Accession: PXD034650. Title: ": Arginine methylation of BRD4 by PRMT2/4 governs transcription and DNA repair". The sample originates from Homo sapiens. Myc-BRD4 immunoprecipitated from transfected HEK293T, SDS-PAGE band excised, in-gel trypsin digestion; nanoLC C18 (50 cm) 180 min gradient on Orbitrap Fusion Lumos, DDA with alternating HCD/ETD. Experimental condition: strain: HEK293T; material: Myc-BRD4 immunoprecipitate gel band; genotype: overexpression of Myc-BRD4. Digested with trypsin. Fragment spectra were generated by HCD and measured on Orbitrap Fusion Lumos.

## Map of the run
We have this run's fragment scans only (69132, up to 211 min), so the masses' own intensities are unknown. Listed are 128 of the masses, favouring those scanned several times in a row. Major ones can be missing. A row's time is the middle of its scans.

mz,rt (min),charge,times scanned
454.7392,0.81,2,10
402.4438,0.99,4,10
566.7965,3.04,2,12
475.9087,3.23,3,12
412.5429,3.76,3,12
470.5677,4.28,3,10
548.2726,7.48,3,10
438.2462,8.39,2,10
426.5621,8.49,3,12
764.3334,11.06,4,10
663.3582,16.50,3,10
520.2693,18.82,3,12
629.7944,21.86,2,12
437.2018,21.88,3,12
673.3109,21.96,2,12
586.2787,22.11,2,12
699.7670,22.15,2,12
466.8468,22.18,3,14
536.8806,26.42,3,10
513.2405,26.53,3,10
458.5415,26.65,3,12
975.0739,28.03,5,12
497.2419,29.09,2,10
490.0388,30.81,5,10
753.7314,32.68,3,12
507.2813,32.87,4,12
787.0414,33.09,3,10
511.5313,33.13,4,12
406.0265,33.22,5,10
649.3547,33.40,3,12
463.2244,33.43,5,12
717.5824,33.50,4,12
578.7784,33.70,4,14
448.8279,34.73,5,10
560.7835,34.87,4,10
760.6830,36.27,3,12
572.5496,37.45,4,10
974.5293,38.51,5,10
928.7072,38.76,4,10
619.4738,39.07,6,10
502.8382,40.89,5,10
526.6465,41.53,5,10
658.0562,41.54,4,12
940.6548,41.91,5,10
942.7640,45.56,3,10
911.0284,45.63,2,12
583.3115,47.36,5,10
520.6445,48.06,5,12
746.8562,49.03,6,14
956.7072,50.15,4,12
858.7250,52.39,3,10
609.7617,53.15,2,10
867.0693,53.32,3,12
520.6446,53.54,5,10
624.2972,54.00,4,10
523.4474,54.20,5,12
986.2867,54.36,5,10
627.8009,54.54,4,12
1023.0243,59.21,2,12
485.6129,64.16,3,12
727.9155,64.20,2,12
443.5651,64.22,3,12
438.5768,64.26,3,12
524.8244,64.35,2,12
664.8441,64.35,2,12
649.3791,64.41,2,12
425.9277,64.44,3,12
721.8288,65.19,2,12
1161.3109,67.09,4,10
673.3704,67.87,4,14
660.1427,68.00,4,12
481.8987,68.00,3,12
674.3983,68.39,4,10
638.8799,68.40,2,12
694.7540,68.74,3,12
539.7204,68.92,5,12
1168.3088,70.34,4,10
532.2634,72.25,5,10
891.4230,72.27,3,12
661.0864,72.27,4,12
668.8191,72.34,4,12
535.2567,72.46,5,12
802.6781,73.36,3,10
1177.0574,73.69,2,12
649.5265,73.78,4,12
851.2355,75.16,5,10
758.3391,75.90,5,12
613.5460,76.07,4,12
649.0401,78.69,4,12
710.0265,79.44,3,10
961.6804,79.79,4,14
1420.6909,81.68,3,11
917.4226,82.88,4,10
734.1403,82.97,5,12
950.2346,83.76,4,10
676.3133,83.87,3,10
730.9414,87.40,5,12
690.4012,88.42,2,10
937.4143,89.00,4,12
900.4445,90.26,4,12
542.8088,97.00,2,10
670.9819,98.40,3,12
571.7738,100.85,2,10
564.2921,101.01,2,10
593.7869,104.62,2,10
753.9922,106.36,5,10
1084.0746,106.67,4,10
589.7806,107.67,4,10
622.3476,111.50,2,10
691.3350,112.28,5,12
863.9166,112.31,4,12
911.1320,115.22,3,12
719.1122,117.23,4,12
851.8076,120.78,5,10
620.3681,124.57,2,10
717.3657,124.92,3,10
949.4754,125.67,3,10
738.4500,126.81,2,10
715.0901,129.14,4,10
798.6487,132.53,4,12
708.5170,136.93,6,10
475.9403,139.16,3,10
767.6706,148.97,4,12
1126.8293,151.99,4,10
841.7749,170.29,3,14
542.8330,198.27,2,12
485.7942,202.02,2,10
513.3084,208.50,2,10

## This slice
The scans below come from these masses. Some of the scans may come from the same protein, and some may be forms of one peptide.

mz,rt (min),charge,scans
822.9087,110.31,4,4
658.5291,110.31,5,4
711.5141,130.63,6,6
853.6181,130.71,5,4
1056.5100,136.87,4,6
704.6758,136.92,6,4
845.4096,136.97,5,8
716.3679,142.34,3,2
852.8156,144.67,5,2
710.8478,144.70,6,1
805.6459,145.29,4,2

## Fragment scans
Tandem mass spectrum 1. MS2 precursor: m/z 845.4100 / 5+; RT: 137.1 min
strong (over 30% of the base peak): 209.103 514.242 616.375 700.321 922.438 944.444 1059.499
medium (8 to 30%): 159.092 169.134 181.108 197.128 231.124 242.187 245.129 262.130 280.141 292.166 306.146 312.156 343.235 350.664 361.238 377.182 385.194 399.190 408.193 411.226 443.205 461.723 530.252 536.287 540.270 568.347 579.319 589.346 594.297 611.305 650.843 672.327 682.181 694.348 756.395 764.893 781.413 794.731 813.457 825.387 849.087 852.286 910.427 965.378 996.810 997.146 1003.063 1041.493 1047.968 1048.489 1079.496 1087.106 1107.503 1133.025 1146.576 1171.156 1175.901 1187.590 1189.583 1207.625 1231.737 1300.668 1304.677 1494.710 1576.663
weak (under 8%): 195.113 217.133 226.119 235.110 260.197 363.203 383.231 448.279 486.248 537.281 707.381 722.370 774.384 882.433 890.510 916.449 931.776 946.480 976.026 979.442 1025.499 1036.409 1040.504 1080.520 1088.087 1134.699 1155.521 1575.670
Proposed sequence: HAAYAWPFYKPVDVEALGLHDYC[Trioxidation]DIIKHPMDMSTIK
ID confidence: 0.85
Alternative assignments: another sequence or form - 0.15
Peak assignments: imm. W at 159.09 | internal PV-CO at 169.13 | a2 at 181.11 | internal PV at 197.13 | b2 at 209.10 | internal PF-CO at 217.13 | internal AY at 235.11 | y2-H2O at 242.19 | internal PF at 245.13 | y2 at 260.20 | b3-H2O at 262.13 | b3 at 280.14 | internal YK at 292.17 | internal AAY at 306.15 | internal PVD at 312.16 | y3-H2O at 343.24 | b6++ at 350.66 | internal AAYA at 377.18 | b7++ at 399.19 | internal PFY at 408.19 | internal PVDV at 411.23 | b4 at 443.21 | y4 at 448.28 | y8++ at 461.72 | a5 at 486.25 | b5 at 514.24 | y9++ at 530.25 | internal PFYK at 536.29 | internal PVDVE at 540.27 | y5 at 579.32 | y10++ at 594.30 | internal PVDVEA at 611.31 | y11++ at 650.84 | a6 at 672.33 | y6 at 694.35 | b6 at 700.32 | y12++ at 707.38 | y13++ at 764.89 | y7 at 825.39 | a8 at 916.45 | y8 at 922.44 | b8 at 944.44 | y16++ at 979.44 | y26+++ at 996.81 | y26+++ M+1 at 997.15 | y9-H2O at 1041.49 | y17++ at 1047.97 | y9 at 1059.50 | b9 at 1107.50 | y19++ at 1133.03 | y10 at 1187.59 | y11 at 1300.67 | y26++ at 1494.71

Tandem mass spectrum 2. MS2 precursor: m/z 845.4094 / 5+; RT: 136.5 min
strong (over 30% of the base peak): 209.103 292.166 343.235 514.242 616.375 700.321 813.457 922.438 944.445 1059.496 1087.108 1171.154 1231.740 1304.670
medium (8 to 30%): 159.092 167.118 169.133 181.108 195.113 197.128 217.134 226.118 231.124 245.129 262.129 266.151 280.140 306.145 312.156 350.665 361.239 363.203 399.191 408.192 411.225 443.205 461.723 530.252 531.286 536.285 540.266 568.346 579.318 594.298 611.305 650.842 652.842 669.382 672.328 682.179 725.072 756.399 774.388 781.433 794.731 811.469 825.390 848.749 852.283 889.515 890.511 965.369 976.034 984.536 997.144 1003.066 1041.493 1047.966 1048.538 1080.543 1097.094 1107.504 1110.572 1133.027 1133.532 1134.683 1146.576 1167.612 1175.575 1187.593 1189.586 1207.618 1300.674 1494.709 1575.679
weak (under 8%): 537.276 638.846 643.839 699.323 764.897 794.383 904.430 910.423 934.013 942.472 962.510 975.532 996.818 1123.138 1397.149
The same precursor as scan 1. Shared peaks include that scan's y10++, y11, y11++, y13++, y17++, y19++, y26++ and y26+++.
Proposed sequence: HAAYAWPFYKPVDVEALGLHDYC[Trioxidation]DIIKHPMDMSTIK
ID confidence: 0.85
Alternative assignments: another sequence or form - 0.15
Peak assignments: imm. W at 159.09 | a2 at 181.11 | b2 at 209.10 | b3-H2O at 262.13 | b3 at 280.14 | internal AAY at 306.15 | internal PVD at 312.16 | y3-H2O at 343.24 | b6++ at 350.67 | b7++ at 399.19 | internal PFY at 408.19 | internal PVDV at 411.23 | b4 at 443.21 | y8++ at 461.72 | b5 at 514.24 | y9++ at 530.25 | internal PFYK at 536.29 | internal PVDVE at 540.27 | y5 at 579.32 | y10++ at 594.30 | internal PVDVEA at 611.31 | y11++ at 650.84 | a6 at 672.33 | b6 at 700.32 | y13++ at 764.90 | y7 at 825.39 | b22+++ at 848.75 | y8-H2O at 904.43 | y8 at 922.44 | b8 at 944.45 | y26+++ at 996.82 | y26+++ M+1 at 997.14 | y9-H2O at 1041.49 | y17++ at 1047.97 | y9 at 1059.50 | b9 at 1107.50 | y19++ at 1133.03 | y19++ M+1 at 1133.53 | y10 at 1187.59 | y11 at 1300.67 | y26++ at 1494.71

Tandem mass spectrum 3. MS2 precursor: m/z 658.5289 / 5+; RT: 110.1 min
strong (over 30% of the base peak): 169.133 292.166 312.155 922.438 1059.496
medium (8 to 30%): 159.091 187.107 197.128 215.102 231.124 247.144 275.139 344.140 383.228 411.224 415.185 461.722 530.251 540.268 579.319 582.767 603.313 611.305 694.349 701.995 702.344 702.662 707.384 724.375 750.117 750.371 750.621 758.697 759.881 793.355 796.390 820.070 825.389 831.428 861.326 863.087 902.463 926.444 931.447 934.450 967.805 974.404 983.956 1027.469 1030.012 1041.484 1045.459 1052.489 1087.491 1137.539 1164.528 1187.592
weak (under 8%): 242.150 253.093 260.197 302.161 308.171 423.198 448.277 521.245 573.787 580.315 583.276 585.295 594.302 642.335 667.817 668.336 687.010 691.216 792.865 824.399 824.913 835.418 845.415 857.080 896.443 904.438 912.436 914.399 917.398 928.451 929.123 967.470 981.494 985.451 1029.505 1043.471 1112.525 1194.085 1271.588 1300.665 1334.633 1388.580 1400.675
Compared with scan 2, this peptide measures about 934.40 Da lighter. Shared peaks include that scan's y7, y8, y8++, y9, y9++, y10, y10++ and y11.
Proposed sequence: YKPVDVEALGLHDYC[Carbamidomethyl]DIIKHPMDMSTIK
ID confidence: 0.99
Alternative assignments: -
Peak assignments: internal PV-CO at 169.13 | internal VD-CO at 187.11 | internal PV at 197.13 | internal VD at 215.10 | internal ALG at 242.15 | internal HD at 253.09 | y2 at 260.20 | b2-NH3 at 275.14 | b2 at 292.17 | b5++ at 302.16 | internal GLH at 308.17 | internal PVD at 312.16 | internal PVDV at 411.22 | internal DVEA at 415.19 | internal GLHD at 423.20 | y4 at 448.28 | y8++ at 461.72 | y9-H2O++ at 521.25 | y9++ at 530.25 | internal PVDVE at 540.27 | y5 at 579.32 | y10++ at 594.30 | b5 at 603.31 | internal PVDVEA at 611.31 | y11-NH3++ at 642.34 | y6 at 694.35 | y17+++ at 702.00 | y12++ at 707.38 | y19+++ at 758.70 | y20+++ at 796.39 | y21+++ at 820.07 | y7 at 825.39 | b7 at 831.43 | y22+++ at 863.09 | b8 at 902.46 | y8 at 922.44 | y15++ at 926.44 | y24+++ at 934.45 | y25+++ at 967.47 | y25+++ M+1 at 967.81 | y16++ at 983.96 | y9-H2O at 1041.48 | y17++ at 1052.49 | y9 at 1059.50 | y19++ at 1137.54 | y10 at 1187.59 | y20++ at 1194.09 | y11 at 1300.67

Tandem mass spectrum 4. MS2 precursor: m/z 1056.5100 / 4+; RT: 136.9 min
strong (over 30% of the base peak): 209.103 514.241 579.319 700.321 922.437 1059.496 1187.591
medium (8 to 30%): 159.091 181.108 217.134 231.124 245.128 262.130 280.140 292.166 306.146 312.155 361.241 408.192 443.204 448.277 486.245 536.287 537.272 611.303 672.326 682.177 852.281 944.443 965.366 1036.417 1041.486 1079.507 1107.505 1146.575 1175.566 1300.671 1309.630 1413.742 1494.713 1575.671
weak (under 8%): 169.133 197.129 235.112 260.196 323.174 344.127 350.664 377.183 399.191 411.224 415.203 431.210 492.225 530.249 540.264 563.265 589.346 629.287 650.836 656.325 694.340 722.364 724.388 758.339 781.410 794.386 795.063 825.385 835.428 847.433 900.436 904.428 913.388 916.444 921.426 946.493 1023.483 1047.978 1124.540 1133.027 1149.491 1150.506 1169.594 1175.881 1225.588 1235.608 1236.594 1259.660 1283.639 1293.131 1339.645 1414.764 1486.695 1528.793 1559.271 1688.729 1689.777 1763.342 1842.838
The same neutral mass as scan 2, in a different charge state and at about the same time. Shared peaks include scan 2's y9, y9++, y10, y11, y11++, y17++, y19++ and y26++.
Proposed sequence: HAAYAWPFYKPVDVEALGLHDYC[Trioxidation]DIIKHPMDMSTIK
ID confidence: 0.85
Alternative assignments: another sequence or form - 0.15
Peak assignments: imm. W at 159.09 | internal PV-CO at 169.13 | a2 at 181.11 | internal PV at 197.13 | b2 at 209.10 | internal PF-CO at 217.13 | internal PF at 245.13 | y2 at 260.20 | b3-H2O at 262.13 | b3 at 280.14 | internal YK at 292.17 | internal AAY at 306.15 | internal PVD at 312.16 | internal PMD at 344.13 | b6++ at 350.66 | y3 at 361.24 | internal AAYA at 377.18 | b7++ at 399.19 | internal PFY at 408.19 | internal PVDV at 411.22 | internal WPF at 431.21 | b4 at 443.20 | y4 at 448.28 | a5 at 486.25 | internal AYAW at 492.23 | b5 at 514.24 | y9++ at 530.25 | internal PFYK at 536.29 | internal PVDVE at 540.26 | y5 at 579.32 | internal PVDVEA at 611.30 | y11++ at 650.84 | a6 at 672.33 | y6 at 694.34 | b6 at 700.32 | b21+++ at 794.39 | y7 at 825.39 | y8-H2O at 904.43 | a8 at 916.44 | y8 at 922.44 | b8 at 944.44 | y9-H2O at 1041.49 | y17++ at 1047.98 | y9 at 1059.50 | a9 at 1079.51 | b9 at 1107.51 | y19++ at 1133.03 | y10-H2O at 1169.59 | y10 at 1187.59 | b10 at 1235.61 | y11-NH3 at 1283.64 | y11 at 1300.67 | y12 at 1413.74 | y26++ at 1494.71 | y13 at 1528.79 | y15 at 1842.84

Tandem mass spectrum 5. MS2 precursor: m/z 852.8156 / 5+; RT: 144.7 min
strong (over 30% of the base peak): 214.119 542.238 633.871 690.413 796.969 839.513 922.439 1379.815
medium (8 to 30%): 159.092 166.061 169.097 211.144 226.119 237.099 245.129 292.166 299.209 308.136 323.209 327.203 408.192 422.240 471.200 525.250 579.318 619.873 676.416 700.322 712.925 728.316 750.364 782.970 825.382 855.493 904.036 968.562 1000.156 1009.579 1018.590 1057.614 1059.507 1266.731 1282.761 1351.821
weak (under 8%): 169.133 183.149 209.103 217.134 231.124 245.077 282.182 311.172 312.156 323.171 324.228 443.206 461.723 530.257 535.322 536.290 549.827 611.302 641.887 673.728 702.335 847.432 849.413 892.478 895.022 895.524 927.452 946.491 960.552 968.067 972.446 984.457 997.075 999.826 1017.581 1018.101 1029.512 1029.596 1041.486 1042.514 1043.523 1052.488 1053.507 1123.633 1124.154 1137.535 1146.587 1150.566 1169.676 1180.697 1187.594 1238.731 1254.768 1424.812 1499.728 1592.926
Proposed sequence: [Formyl]-HAAYAWPFYKPVDVEALGLHDYC[Carbamidomethyl]DIIKHPMDMSTIK
ID confidence: 0.40
Alternative assignments: another sequence or form - 0.60
Peak assignments: imm. W at 159.09 | b1 at 166.06 | a2 at 209.10 | b2 at 237.10 | b3 at 308.14 | internal PVD at 312.16 | internal PFY at 408.19 | a4 at 443.21 | y8++ at 461.72 | b4 at 471.20 | y9++ at 530.26 | internal PFYK at 536.29 | b5 at 542.24 | y5 at 579.32 | internal PVDVEA at 611.30 | a6 at 700.32 | b6 at 728.32 | p-NH3^5 at 849.41 | y8 at 922.44 | b8 at 972.45 | y26+++ at 999.83 | y26+++ M+1 at 1000.16 | y9-H2O at 1041.49 | y27+++ at 1042.51 | y17++ at 1052.49 | y9 at 1059.51 | y19++ at 1137.54 | y10 at 1187.59

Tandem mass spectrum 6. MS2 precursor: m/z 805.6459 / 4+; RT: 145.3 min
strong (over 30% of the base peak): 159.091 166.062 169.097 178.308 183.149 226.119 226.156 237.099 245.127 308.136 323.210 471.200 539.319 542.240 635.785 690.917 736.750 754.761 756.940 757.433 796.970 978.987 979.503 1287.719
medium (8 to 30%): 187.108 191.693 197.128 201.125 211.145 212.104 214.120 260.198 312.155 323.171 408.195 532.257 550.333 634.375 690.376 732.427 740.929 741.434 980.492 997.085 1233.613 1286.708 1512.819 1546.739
Proposed sequence: [Formyl]-HAAYAWPFYKPVDVEALGLHDYC[Carbamidomethyl]DIIK
ID confidence: 0.40
Alternative assignments: another sequence or form - 0.60
Peak assignments: imm. W at 159.09 | b1 at 166.06 | b2 at 237.10 | y2 at 260.20 | b3 at 308.14 | internal PVD at 312.16 | internal PFY at 408.20 | b4 at 471.20 | y8++ at 532.26 | b5 at 542.24 | y17++ at 978.99 | y10 at 1233.61 | y13 at 1546.74

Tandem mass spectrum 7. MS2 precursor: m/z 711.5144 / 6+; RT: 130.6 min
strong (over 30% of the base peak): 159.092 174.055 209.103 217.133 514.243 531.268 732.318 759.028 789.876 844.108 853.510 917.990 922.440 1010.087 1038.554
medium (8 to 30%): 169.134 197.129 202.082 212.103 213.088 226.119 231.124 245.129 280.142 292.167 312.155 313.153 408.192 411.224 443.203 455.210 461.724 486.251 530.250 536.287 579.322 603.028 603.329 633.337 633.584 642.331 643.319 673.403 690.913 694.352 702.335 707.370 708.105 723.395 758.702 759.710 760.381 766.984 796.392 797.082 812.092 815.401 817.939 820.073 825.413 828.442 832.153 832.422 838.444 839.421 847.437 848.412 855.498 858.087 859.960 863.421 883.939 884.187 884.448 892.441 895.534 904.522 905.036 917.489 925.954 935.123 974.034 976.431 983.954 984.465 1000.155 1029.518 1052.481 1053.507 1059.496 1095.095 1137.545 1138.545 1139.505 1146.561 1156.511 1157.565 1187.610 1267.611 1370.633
Against scan 1, this peptide measures about 41.03 Da heavier. Shared peaks include scan 1's y5, y6, y8, y8++, y9, y9++, y10 and y12++.
Proposed sequence: HAAYAW[Dioxidation]PFYKPVDVEALGLHDYC[Carbamidomethyl]DIIKHPMDMSTIK
ID confidence: 0.90
Alternative assignments: -
Peak assignments: imm. W at 159.09 | b2 at 209.10 | b3 at 280.14 | internal PVD at 312.16 | internal PFY at 408.19 | internal PVDV at 411.22 | b4 at 443.20 | y8++ at 461.72 | a5 at 486.25 | b5 at 514.24 | y9++ at 530.25 | internal PFYK at 536.29 | y5 at 579.32 | internal PFYKP at 633.34 | y11-NH3++ at 642.33 | y6 at 694.35 | y12++ at 707.37 | b6 at 732.32 | y19+++ at 758.70 | b13++ at 789.88 | y20+++ at 796.39 | y21+++ at 820.07 | b14++ at 839.42 | y8 at 922.44 | b8 at 976.43 | y16++ at 983.95 | y17++ at 1052.48 | y9 at 1059.50 | y19++ at 1137.55 | b9 at 1139.51 | y10 at 1187.61 | b10 at 1267.61

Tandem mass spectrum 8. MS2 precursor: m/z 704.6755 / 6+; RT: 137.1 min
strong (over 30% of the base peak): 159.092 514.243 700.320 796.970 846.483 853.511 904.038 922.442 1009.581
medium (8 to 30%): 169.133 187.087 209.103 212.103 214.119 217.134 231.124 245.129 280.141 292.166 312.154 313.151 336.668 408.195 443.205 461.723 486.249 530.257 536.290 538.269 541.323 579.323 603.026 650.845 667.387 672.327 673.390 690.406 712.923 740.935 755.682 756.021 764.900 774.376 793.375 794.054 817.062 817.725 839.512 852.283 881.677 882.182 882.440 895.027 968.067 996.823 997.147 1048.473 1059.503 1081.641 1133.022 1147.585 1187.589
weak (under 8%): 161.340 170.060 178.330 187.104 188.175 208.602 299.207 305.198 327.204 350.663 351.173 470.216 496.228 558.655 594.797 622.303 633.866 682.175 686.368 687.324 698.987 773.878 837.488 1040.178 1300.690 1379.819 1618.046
Proposed sequence: HAAYAWPFYKPVDVEALGLHDYC[Trioxidation]DIIKHPMDMSTIK
ID confidence: 0.35
Alternative assignments: another sequence or form - 0.65
Peak assignments: imm. W at 159.09 | b2 at 209.10 | b3 at 280.14 | internal PVD at 312.15 | b6++ at 350.66 | internal PFY at 408.20 | b4 at 443.21 | y8++ at 461.72 | a5 at 486.25 | b5-H2O at 496.23 | b5 at 514.24 | y9++ at 530.26 | internal PFYK at 536.29 | y5 at 579.32 | y11++ at 650.85 | a6 at 672.33 | y17+++ at 698.99 | b6 at 700.32 | y19+++ at 755.68 | y19+++ M+1 at 756.02 | y13++ at 764.90 | b13++ at 773.88 | b13++ M+1 at 774.38 | y20+++ at 793.38 | y21+++ at 817.06 | y8 at 922.44 | y26+++ at 996.82 | y9 at 1059.50 | y19++ at 1133.02 | y10 at 1187.59 | y11 at 1300.69

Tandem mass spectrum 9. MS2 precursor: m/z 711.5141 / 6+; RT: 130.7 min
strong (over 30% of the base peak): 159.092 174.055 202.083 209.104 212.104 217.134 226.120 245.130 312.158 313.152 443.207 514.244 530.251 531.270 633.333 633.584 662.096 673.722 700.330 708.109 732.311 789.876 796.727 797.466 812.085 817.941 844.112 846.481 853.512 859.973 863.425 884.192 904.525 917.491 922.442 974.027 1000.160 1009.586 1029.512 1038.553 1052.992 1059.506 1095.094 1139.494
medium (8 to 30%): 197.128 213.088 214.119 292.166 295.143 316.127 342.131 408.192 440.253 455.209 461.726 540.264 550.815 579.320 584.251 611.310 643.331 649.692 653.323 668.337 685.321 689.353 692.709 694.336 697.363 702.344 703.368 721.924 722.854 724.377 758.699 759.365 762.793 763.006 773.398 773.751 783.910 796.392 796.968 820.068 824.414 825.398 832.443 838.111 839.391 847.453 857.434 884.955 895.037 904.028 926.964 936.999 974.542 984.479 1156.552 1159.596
Proposed sequence: HAAYAW[Dioxidation]PFYKPVDVEALGLHDYC[Carbamidomethyl]DIIKHPMDMSTIK
ID confidence: 0.40
Alternative assignments: another sequence or form - 0.60
Peak assignments: imm. W at 159.09 | b2 at 209.10 | internal PVD at 312.16 | internal PFY at 408.19 | internal KPVD at 440.25 | b4 at 443.21 | y8++ at 461.73 | b5 at 514.24 | y9++ at 530.25 | y5 at 579.32 | internal PVDVEA at 611.31 | y6 at 694.34 | b6 at 732.31 | y19+++ at 758.70 | b13++ at 789.88 | y20+++ at 796.39 | y20+++ M+1 at 796.73 | y21+++ at 820.07 | y7 at 825.40 | y8 at 922.44 | y9 at 1059.51 | b9 at 1139.49

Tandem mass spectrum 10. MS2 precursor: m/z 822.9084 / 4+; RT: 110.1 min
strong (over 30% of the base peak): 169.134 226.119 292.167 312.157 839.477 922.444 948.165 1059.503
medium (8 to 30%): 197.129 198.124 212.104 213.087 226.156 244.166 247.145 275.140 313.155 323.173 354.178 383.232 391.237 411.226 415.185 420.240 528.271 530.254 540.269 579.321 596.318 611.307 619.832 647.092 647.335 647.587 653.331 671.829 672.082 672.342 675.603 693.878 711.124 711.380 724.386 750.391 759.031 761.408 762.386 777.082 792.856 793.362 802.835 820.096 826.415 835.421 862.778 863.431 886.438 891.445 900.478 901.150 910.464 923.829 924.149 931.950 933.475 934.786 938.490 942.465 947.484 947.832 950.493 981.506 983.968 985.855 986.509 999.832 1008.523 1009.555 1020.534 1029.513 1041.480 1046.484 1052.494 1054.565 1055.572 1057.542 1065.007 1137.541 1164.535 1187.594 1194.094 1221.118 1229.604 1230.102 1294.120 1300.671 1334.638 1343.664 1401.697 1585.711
Same neutral mass as scan 3, at another charge and at about the same time. Recurring here: that scan's y9, y9++, y10, y11, y16++, y17++, y19++ and y20++.
Proposed sequence: YKPVDVEALGLHDYC[Carbamidomethyl]DIIKHPMDMSTIK
ID confidence: 0.90
Alternative assignments: -
Peak assignments: b2-NH3 at 275.14 | b2 at 292.17 | internal PVD at 312.16 | internal PVDV at 411.23 | internal DVEA at 415.19 | b10-NH3++ at 528.27 | y9++ at 530.25 | internal PVDVE at 540.27 | y5 at 579.32 | internal PVDVEA at 611.31 | y8 at 922.44 | y16++ at 983.97 | y26+++ at 999.83 | y9-H2O at 1041.48 | y17++ at 1052.49 | b10-H2O at 1054.57 | y9 at 1059.50 | y19++ at 1137.54 | y10 at 1187.59 | y20++ at 1194.09 | y21++ at 1229.60 | y21++ M+1 at 1230.10 | y22++ at 1294.12 | y11 at 1300.67 | y23-H2O++ at 1334.64 | y23++ at 1343.66

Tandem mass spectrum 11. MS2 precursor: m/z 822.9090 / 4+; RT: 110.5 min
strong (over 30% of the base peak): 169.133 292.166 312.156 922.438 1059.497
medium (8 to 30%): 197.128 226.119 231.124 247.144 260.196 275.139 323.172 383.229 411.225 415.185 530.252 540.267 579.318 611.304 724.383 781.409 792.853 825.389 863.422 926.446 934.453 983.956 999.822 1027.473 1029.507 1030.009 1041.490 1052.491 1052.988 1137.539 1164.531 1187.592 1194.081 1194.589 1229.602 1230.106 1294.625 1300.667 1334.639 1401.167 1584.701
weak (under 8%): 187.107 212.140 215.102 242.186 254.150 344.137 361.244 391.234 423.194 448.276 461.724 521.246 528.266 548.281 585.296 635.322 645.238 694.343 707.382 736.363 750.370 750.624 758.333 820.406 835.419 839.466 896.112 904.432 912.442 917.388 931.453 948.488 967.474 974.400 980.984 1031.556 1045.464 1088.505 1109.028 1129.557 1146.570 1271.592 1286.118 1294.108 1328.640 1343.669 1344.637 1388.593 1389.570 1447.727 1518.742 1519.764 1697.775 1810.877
Same neutral mass as scan 3, in a different charge state and at about the same time. The peaks in common include scan 3's y12++, y15++, y16++, y17++, y19++, y20++, y24+++ and y25+++.
Proposed sequence: YKPVDVEALGLHDYC[Carbamidomethyl]DIIKHPMDMSTIK
ID confidence: 0.99
Alternative assignments: -
Peak assignments: internal PV-CO at 169.13 | internal VD-CO at 187.11 | internal PV at 197.13 | internal VD at 215.10 | y2-H2O at 242.19 | y2 at 260.20 | b2-NH3 at 275.14 | b2 at 292.17 | internal PVD at 312.16 | y3 at 361.24 | internal PVDV at 411.23 | internal DVEA at 415.19 | y4 at 448.28 | y8++ at 461.72 | y9-H2O++ at 521.25 | y9++ at 530.25 | internal PVDVE at 540.27 | y5 at 579.32 | b5-H2O at 585.30 | internal PVDVEA at 611.30 | y6 at 694.34 | y12++ at 707.38 | y7 at 825.39 | y23+++ at 896.11 | y8-H2O at 904.43 | y8 at 922.44 | y15++ at 926.45 | y24+++ at 934.45 | y25+++ at 967.47 | y16++ at 983.96 | y26+++ at 999.82 | y9-H2O at 1041.49 | y17++ at 1052.49 | y17++ M+1 at 1052.99 | y9 at 1059.50 | y18++ at 1109.03 | y19++ at 1137.54 | y10 at 1187.59 | y20++ at 1194.08 | y20++ M+1 at 1194.59 | y21++ at 1229.60 | y21++ M+1 at 1230.11 | y22++ at 1294.11 | y11 at 1300.67 | y23-H2O++ at 1334.64 | y23++ at 1343.67 | y24++ at 1401.17

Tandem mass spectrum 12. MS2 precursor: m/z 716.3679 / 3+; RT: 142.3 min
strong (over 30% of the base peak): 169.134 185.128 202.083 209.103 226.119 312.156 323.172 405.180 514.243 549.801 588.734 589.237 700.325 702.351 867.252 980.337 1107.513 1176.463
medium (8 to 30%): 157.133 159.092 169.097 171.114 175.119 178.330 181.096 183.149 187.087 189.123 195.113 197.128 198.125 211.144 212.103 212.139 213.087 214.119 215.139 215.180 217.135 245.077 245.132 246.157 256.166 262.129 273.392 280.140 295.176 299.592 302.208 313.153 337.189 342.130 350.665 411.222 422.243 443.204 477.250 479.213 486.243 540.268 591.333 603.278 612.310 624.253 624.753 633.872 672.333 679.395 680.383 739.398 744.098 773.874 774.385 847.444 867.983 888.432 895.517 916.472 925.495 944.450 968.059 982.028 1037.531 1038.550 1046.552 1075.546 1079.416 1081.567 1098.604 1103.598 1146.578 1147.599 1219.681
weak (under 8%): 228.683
Compared with scan 2, the neutral mass is about 2075.93 Da lighter. The peaks in common include scan 2's b2, b3, b4, b5, b6, b6++, b8 and b9.
Proposed sequence: HAAYAWPFYKPVDVEALGL
ID confidence: 0.99
Alternative assignments: -
Peak assignments: imm. W at 159.09 | y2-H2O at 171.11 | y2 at 189.12 | b2 at 209.10 | b3-H2O at 262.13 | b3 at 280.14 | y3 at 302.21 | internal PVD at 312.16 | b6++ at 350.67 | internal PVDV at 411.22 | b4 at 443.20 | a5 at 486.24 | b5 at 514.24 | internal PVDVE at 540.27 | b6 at 700.33 | b13++ at 773.87 | y16-H2O++ at 925.50 | b8 at 944.45 | b9 at 1107.51

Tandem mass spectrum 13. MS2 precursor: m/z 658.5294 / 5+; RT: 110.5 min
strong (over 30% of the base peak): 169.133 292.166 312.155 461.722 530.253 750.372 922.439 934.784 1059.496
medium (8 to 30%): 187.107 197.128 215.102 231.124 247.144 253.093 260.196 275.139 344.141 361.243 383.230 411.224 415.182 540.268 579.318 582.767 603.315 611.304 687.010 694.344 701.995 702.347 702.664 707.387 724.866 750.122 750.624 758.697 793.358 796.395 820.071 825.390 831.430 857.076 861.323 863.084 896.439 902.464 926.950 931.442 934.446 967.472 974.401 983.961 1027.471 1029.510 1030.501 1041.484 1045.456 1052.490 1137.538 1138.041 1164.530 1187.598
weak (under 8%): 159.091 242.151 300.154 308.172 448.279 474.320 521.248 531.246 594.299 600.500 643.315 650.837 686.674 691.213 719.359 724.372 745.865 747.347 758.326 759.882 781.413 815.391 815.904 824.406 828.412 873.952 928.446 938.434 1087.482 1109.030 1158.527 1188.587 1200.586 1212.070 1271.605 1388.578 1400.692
The same precursor as scan 3 and at about the same time. Recurring here: scan 3's y17+++, y19++, y19+++, y20+++, y21+++, y22+++, y24+++ and y25+++.
Proposed sequence: YKPVDVEALGLHDYC[Carbamidomethyl]DIIKHPMDMSTIK
ID confidence: 0.99
Alternative assignments: -
Peak assignments: internal PV-CO at 169.13 | internal VD-CO at 187.11 | internal PV at 197.13 | internal VD at 215.10 | internal ALG at 242.15 | internal HD at 253.09 | y2 at 260.20 | b2-NH3 at 275.14 | b2 at 292.17 | internal VEA at 300.15 | internal GLH at 308.17 | internal PVD at 312.16 | y3 at 361.24 | internal PVDV at 411.22 | internal DVEA at 415.18 | y4 at 448.28 | y8++ at 461.72 | y9-H2O++ at 521.25 | y9++ at 530.25 | internal PVDVE at 540.27 | y5 at 579.32 | y10++ at 594.30 | b5 at 603.32 | internal PVDVEA at 611.30 | y11++ at 650.84 | y6 at 694.34 | y17+++ at 702.00 | y12++ at 707.39 | y19+++ at 758.70 | y20+++ at 796.40 | y21+++ at 820.07 | y7 at 825.39 | b7 at 831.43 | y22+++ at 863.08 | b8 at 902.46 | y8 at 922.44 | y24+++ at 934.45 | y24+++ M+1 at 934.78 | b16++ at 938.43 | y25+++ at 967.47 | y16++ at 983.96 | y9-H2O at 1041.48 | y17++ at 1052.49 | y9 at 1059.50 | y18++ at 1109.03 | y19++ at 1137.54 | y19++ M+1 at 1138.04 | y10 at 1187.60

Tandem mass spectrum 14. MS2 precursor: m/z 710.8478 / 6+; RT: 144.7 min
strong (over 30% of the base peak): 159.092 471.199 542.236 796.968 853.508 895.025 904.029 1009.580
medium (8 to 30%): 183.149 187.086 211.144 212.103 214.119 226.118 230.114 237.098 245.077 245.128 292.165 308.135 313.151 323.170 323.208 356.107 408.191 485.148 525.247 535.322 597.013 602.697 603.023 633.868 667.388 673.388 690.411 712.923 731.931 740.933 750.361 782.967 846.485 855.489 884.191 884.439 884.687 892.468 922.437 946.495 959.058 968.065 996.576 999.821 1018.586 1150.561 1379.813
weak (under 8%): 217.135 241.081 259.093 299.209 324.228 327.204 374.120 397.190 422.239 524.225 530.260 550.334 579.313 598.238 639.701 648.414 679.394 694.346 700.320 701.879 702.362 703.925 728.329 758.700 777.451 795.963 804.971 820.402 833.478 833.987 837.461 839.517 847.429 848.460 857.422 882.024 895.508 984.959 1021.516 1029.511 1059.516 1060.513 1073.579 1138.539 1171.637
Proposed sequence: [Formyl]-HAAYAWPFYKPVDVEALGLHDYC[Carbamidomethyl]DIIKHPMDMSTIK
ID confidence: 0.40
Alternative assignments: another sequence or form - 0.60
Peak assignments: imm. W at 159.09 | b2 at 237.10 | b3 at 308.14 | b4 at 471.20 | b5-H2O at 524.23 | y9++ at 530.26 | b5 at 542.24 | y5 at 579.31 | y6 at 694.35 | y19+++ at 758.70 | y8 at 922.44 | y26+++ at 999.82

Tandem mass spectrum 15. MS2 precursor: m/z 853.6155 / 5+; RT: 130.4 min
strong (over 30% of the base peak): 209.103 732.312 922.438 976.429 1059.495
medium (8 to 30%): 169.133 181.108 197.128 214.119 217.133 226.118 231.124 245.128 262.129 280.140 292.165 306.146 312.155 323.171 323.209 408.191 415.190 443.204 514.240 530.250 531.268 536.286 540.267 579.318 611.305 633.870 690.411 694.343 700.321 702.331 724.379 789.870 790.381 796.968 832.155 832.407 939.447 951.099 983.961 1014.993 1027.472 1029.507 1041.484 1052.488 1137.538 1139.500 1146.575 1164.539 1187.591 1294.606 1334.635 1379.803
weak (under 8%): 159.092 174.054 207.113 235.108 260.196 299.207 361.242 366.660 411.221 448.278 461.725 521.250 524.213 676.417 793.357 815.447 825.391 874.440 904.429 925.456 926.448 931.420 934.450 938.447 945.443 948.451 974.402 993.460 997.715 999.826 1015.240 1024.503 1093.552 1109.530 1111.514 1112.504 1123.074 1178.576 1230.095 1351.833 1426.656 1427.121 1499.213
Same neutral mass as scan 7, at another charge and at about the same time. Shared peaks include scan 7's y8, y8++, y9, y9++, y10, y16++, y17++ and y19++.
Proposed sequence: HAAYAW[Dioxidation]PFYKPVDVEALGLHDYC[Carbamidomethyl]DIIKHPMDMSTIK
ID confidence: 0.90
Alternative assignments: -
Peak assignments: imm. W at 159.09 | internal PV-CO at 169.13 | a2 at 181.11 | internal PV at 197.13 | internal AY-CO at 207.11 | b2 at 209.10 | internal PF-CO at 217.13 | internal AY at 235.11 | internal PF at 245.13 | y2 at 260.20 | b3-H2O at 262.13 | b3 at 280.14 | internal YK at 292.17 | internal AAY at 306.15 | internal PVD at 312.16 | y3 at 361.24 | b6++ at 366.66 | internal PFY at 408.19 | internal PVDV at 411.22 | b7++ at 415.19 | b4 at 443.20 | y4 at 448.28 | y8++ at 461.73 | b5 at 514.24 | y9-H2O++ at 521.25 | internal AYAW[Dioxidation] at 524.21 | y9++ at 530.25 | internal PFYK at 536.29 | internal PVDVE at 540.27 | y5 at 579.32 | internal PVDVEA at 611.31 | y6 at 694.34 | b6 at 732.31 | b13++ at 789.87 | y7 at 825.39 | y8-H2O at 904.43 | y8 at 922.44 | y15++ at 926.45 | y24+++ at 934.45 | b16++ at 939.45 | b24+++ at 951.10 | b8 at 976.43 | y16++ at 983.96 | y26+++ at 999.83 | b18++ at 1024.50 | y9-H2O at 1041.48 | y17++ at 1052.49 | y9 at 1059.50 | y19++ at 1137.54 | b9 at 1139.50 | y10 at 1187.59 | y23-H2O++ at 1334.64 | y26++ at 1499.21

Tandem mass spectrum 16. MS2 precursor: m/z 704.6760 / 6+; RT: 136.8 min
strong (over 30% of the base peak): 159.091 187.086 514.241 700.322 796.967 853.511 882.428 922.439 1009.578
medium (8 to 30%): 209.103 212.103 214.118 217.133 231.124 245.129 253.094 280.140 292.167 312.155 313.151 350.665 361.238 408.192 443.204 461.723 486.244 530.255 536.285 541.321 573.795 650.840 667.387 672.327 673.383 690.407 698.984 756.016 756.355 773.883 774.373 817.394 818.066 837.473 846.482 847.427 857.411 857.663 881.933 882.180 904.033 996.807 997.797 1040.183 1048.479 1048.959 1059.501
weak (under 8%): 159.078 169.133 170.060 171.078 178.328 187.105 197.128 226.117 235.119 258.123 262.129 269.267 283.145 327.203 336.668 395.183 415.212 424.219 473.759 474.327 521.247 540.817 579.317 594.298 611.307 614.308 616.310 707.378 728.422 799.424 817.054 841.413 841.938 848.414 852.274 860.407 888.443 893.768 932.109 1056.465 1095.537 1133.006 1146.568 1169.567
Proposed sequence: HAAYAWPFYKPVDVEALGLHDYC[Trioxidation]DIIKHPMDMSTIK
ID confidence: 0.35
Alternative assignments: another sequence or form - 0.65
Peak assignments: imm. W at 159.09 | b2 at 209.10 | b3-H2O at 262.13 | b3 at 280.14 | internal PVD at 312.16 | b6++ at 350.67 | y3 at 361.24 | internal PFY at 408.19 | a4 at 415.21 | b4 at 443.20 | y8++ at 461.72 | a5 at 486.24 | b5 at 514.24 | y9-H2O++ at 521.25 | y9++ at 530.26 | internal PFYK at 536.29 | y5 at 579.32 | y10++ at 594.30 | internal PVDVEA at 611.31 | y11++ at 650.84 | a6 at 672.33 | y17+++ at 698.98 | b6 at 700.32 | y12++ at 707.38 | b13++ at 773.88 | y21+++ at 817.05 | y8 at 922.44 | y26+++ at 996.81 | y9 at 1059.50 | y19++ at 1133.01 | y10-H2O at 1169.57

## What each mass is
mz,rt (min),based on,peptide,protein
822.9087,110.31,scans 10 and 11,YKPVDVEALGLHDYC[Carbamidomethyl]DIIKHPMDMSTIK,BRD4
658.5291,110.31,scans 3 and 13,YKPVDVEALGLHDYC[Carbamidomethyl]DIIKHPMDMSTIK,BRD4
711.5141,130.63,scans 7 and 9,HAAYAW[Dioxidation]PFYKPVDVEALGLHDYC[Carbamidomethyl]DIIKHPMDMSTIK,BRD4
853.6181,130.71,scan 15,HAAYAW[Dioxidation]PFYKPVDVEALGLHDYC[Carbamidomethyl]DIIKHPMDMSTIK,BRD4
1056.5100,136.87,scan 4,HAAYAWPFYKPVDVEALGLHDYC[Trioxidation]DIIKHPMDMSTIK,BRD4
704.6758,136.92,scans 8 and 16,HAAYAWPFYKPVDVEALGLHDYC[Trioxidation]DIIKHPMDMSTIK (only a guess),"BRD4, if the peptide is right"
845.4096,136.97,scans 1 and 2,HAAYAWPFYKPVDVEALGLHDYC[Trioxidation]DIIKHPMDMSTIK,BRD4
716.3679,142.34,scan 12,HAAYAWPFYKPVDVEALGL,BRD4
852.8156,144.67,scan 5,[Formyl]-HAAYAWPFYKPVDVEALGLHDYC[Carbamidomethyl]DIIKHPMDMSTIK (only a guess),"BRD4, if the peptide is right"
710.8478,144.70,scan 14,[Formyl]-HAAYAWPFYKPVDVEALGLHDYC[Carbamidomethyl]DIIKHPMDMSTIK (only a guess),"BRD4, if the peptide is right"
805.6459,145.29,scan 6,[Formyl]-HAAYAWPFYKPVDVEALGLHDYC[Carbamidomethyl]DIIK (only a guess),"BRD4, if the peptide is right"

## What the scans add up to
- Scans 1, 2, 3, 4, 7, 10, 11, 12, 13 and 15: 3 peptides of Bromodomain-containing protein 4 (BRD4, O60885). These scans cover residues 369-404 of its 1362 residues. Scans 5, 6, 8, 9, 14 and 16 may belong here too.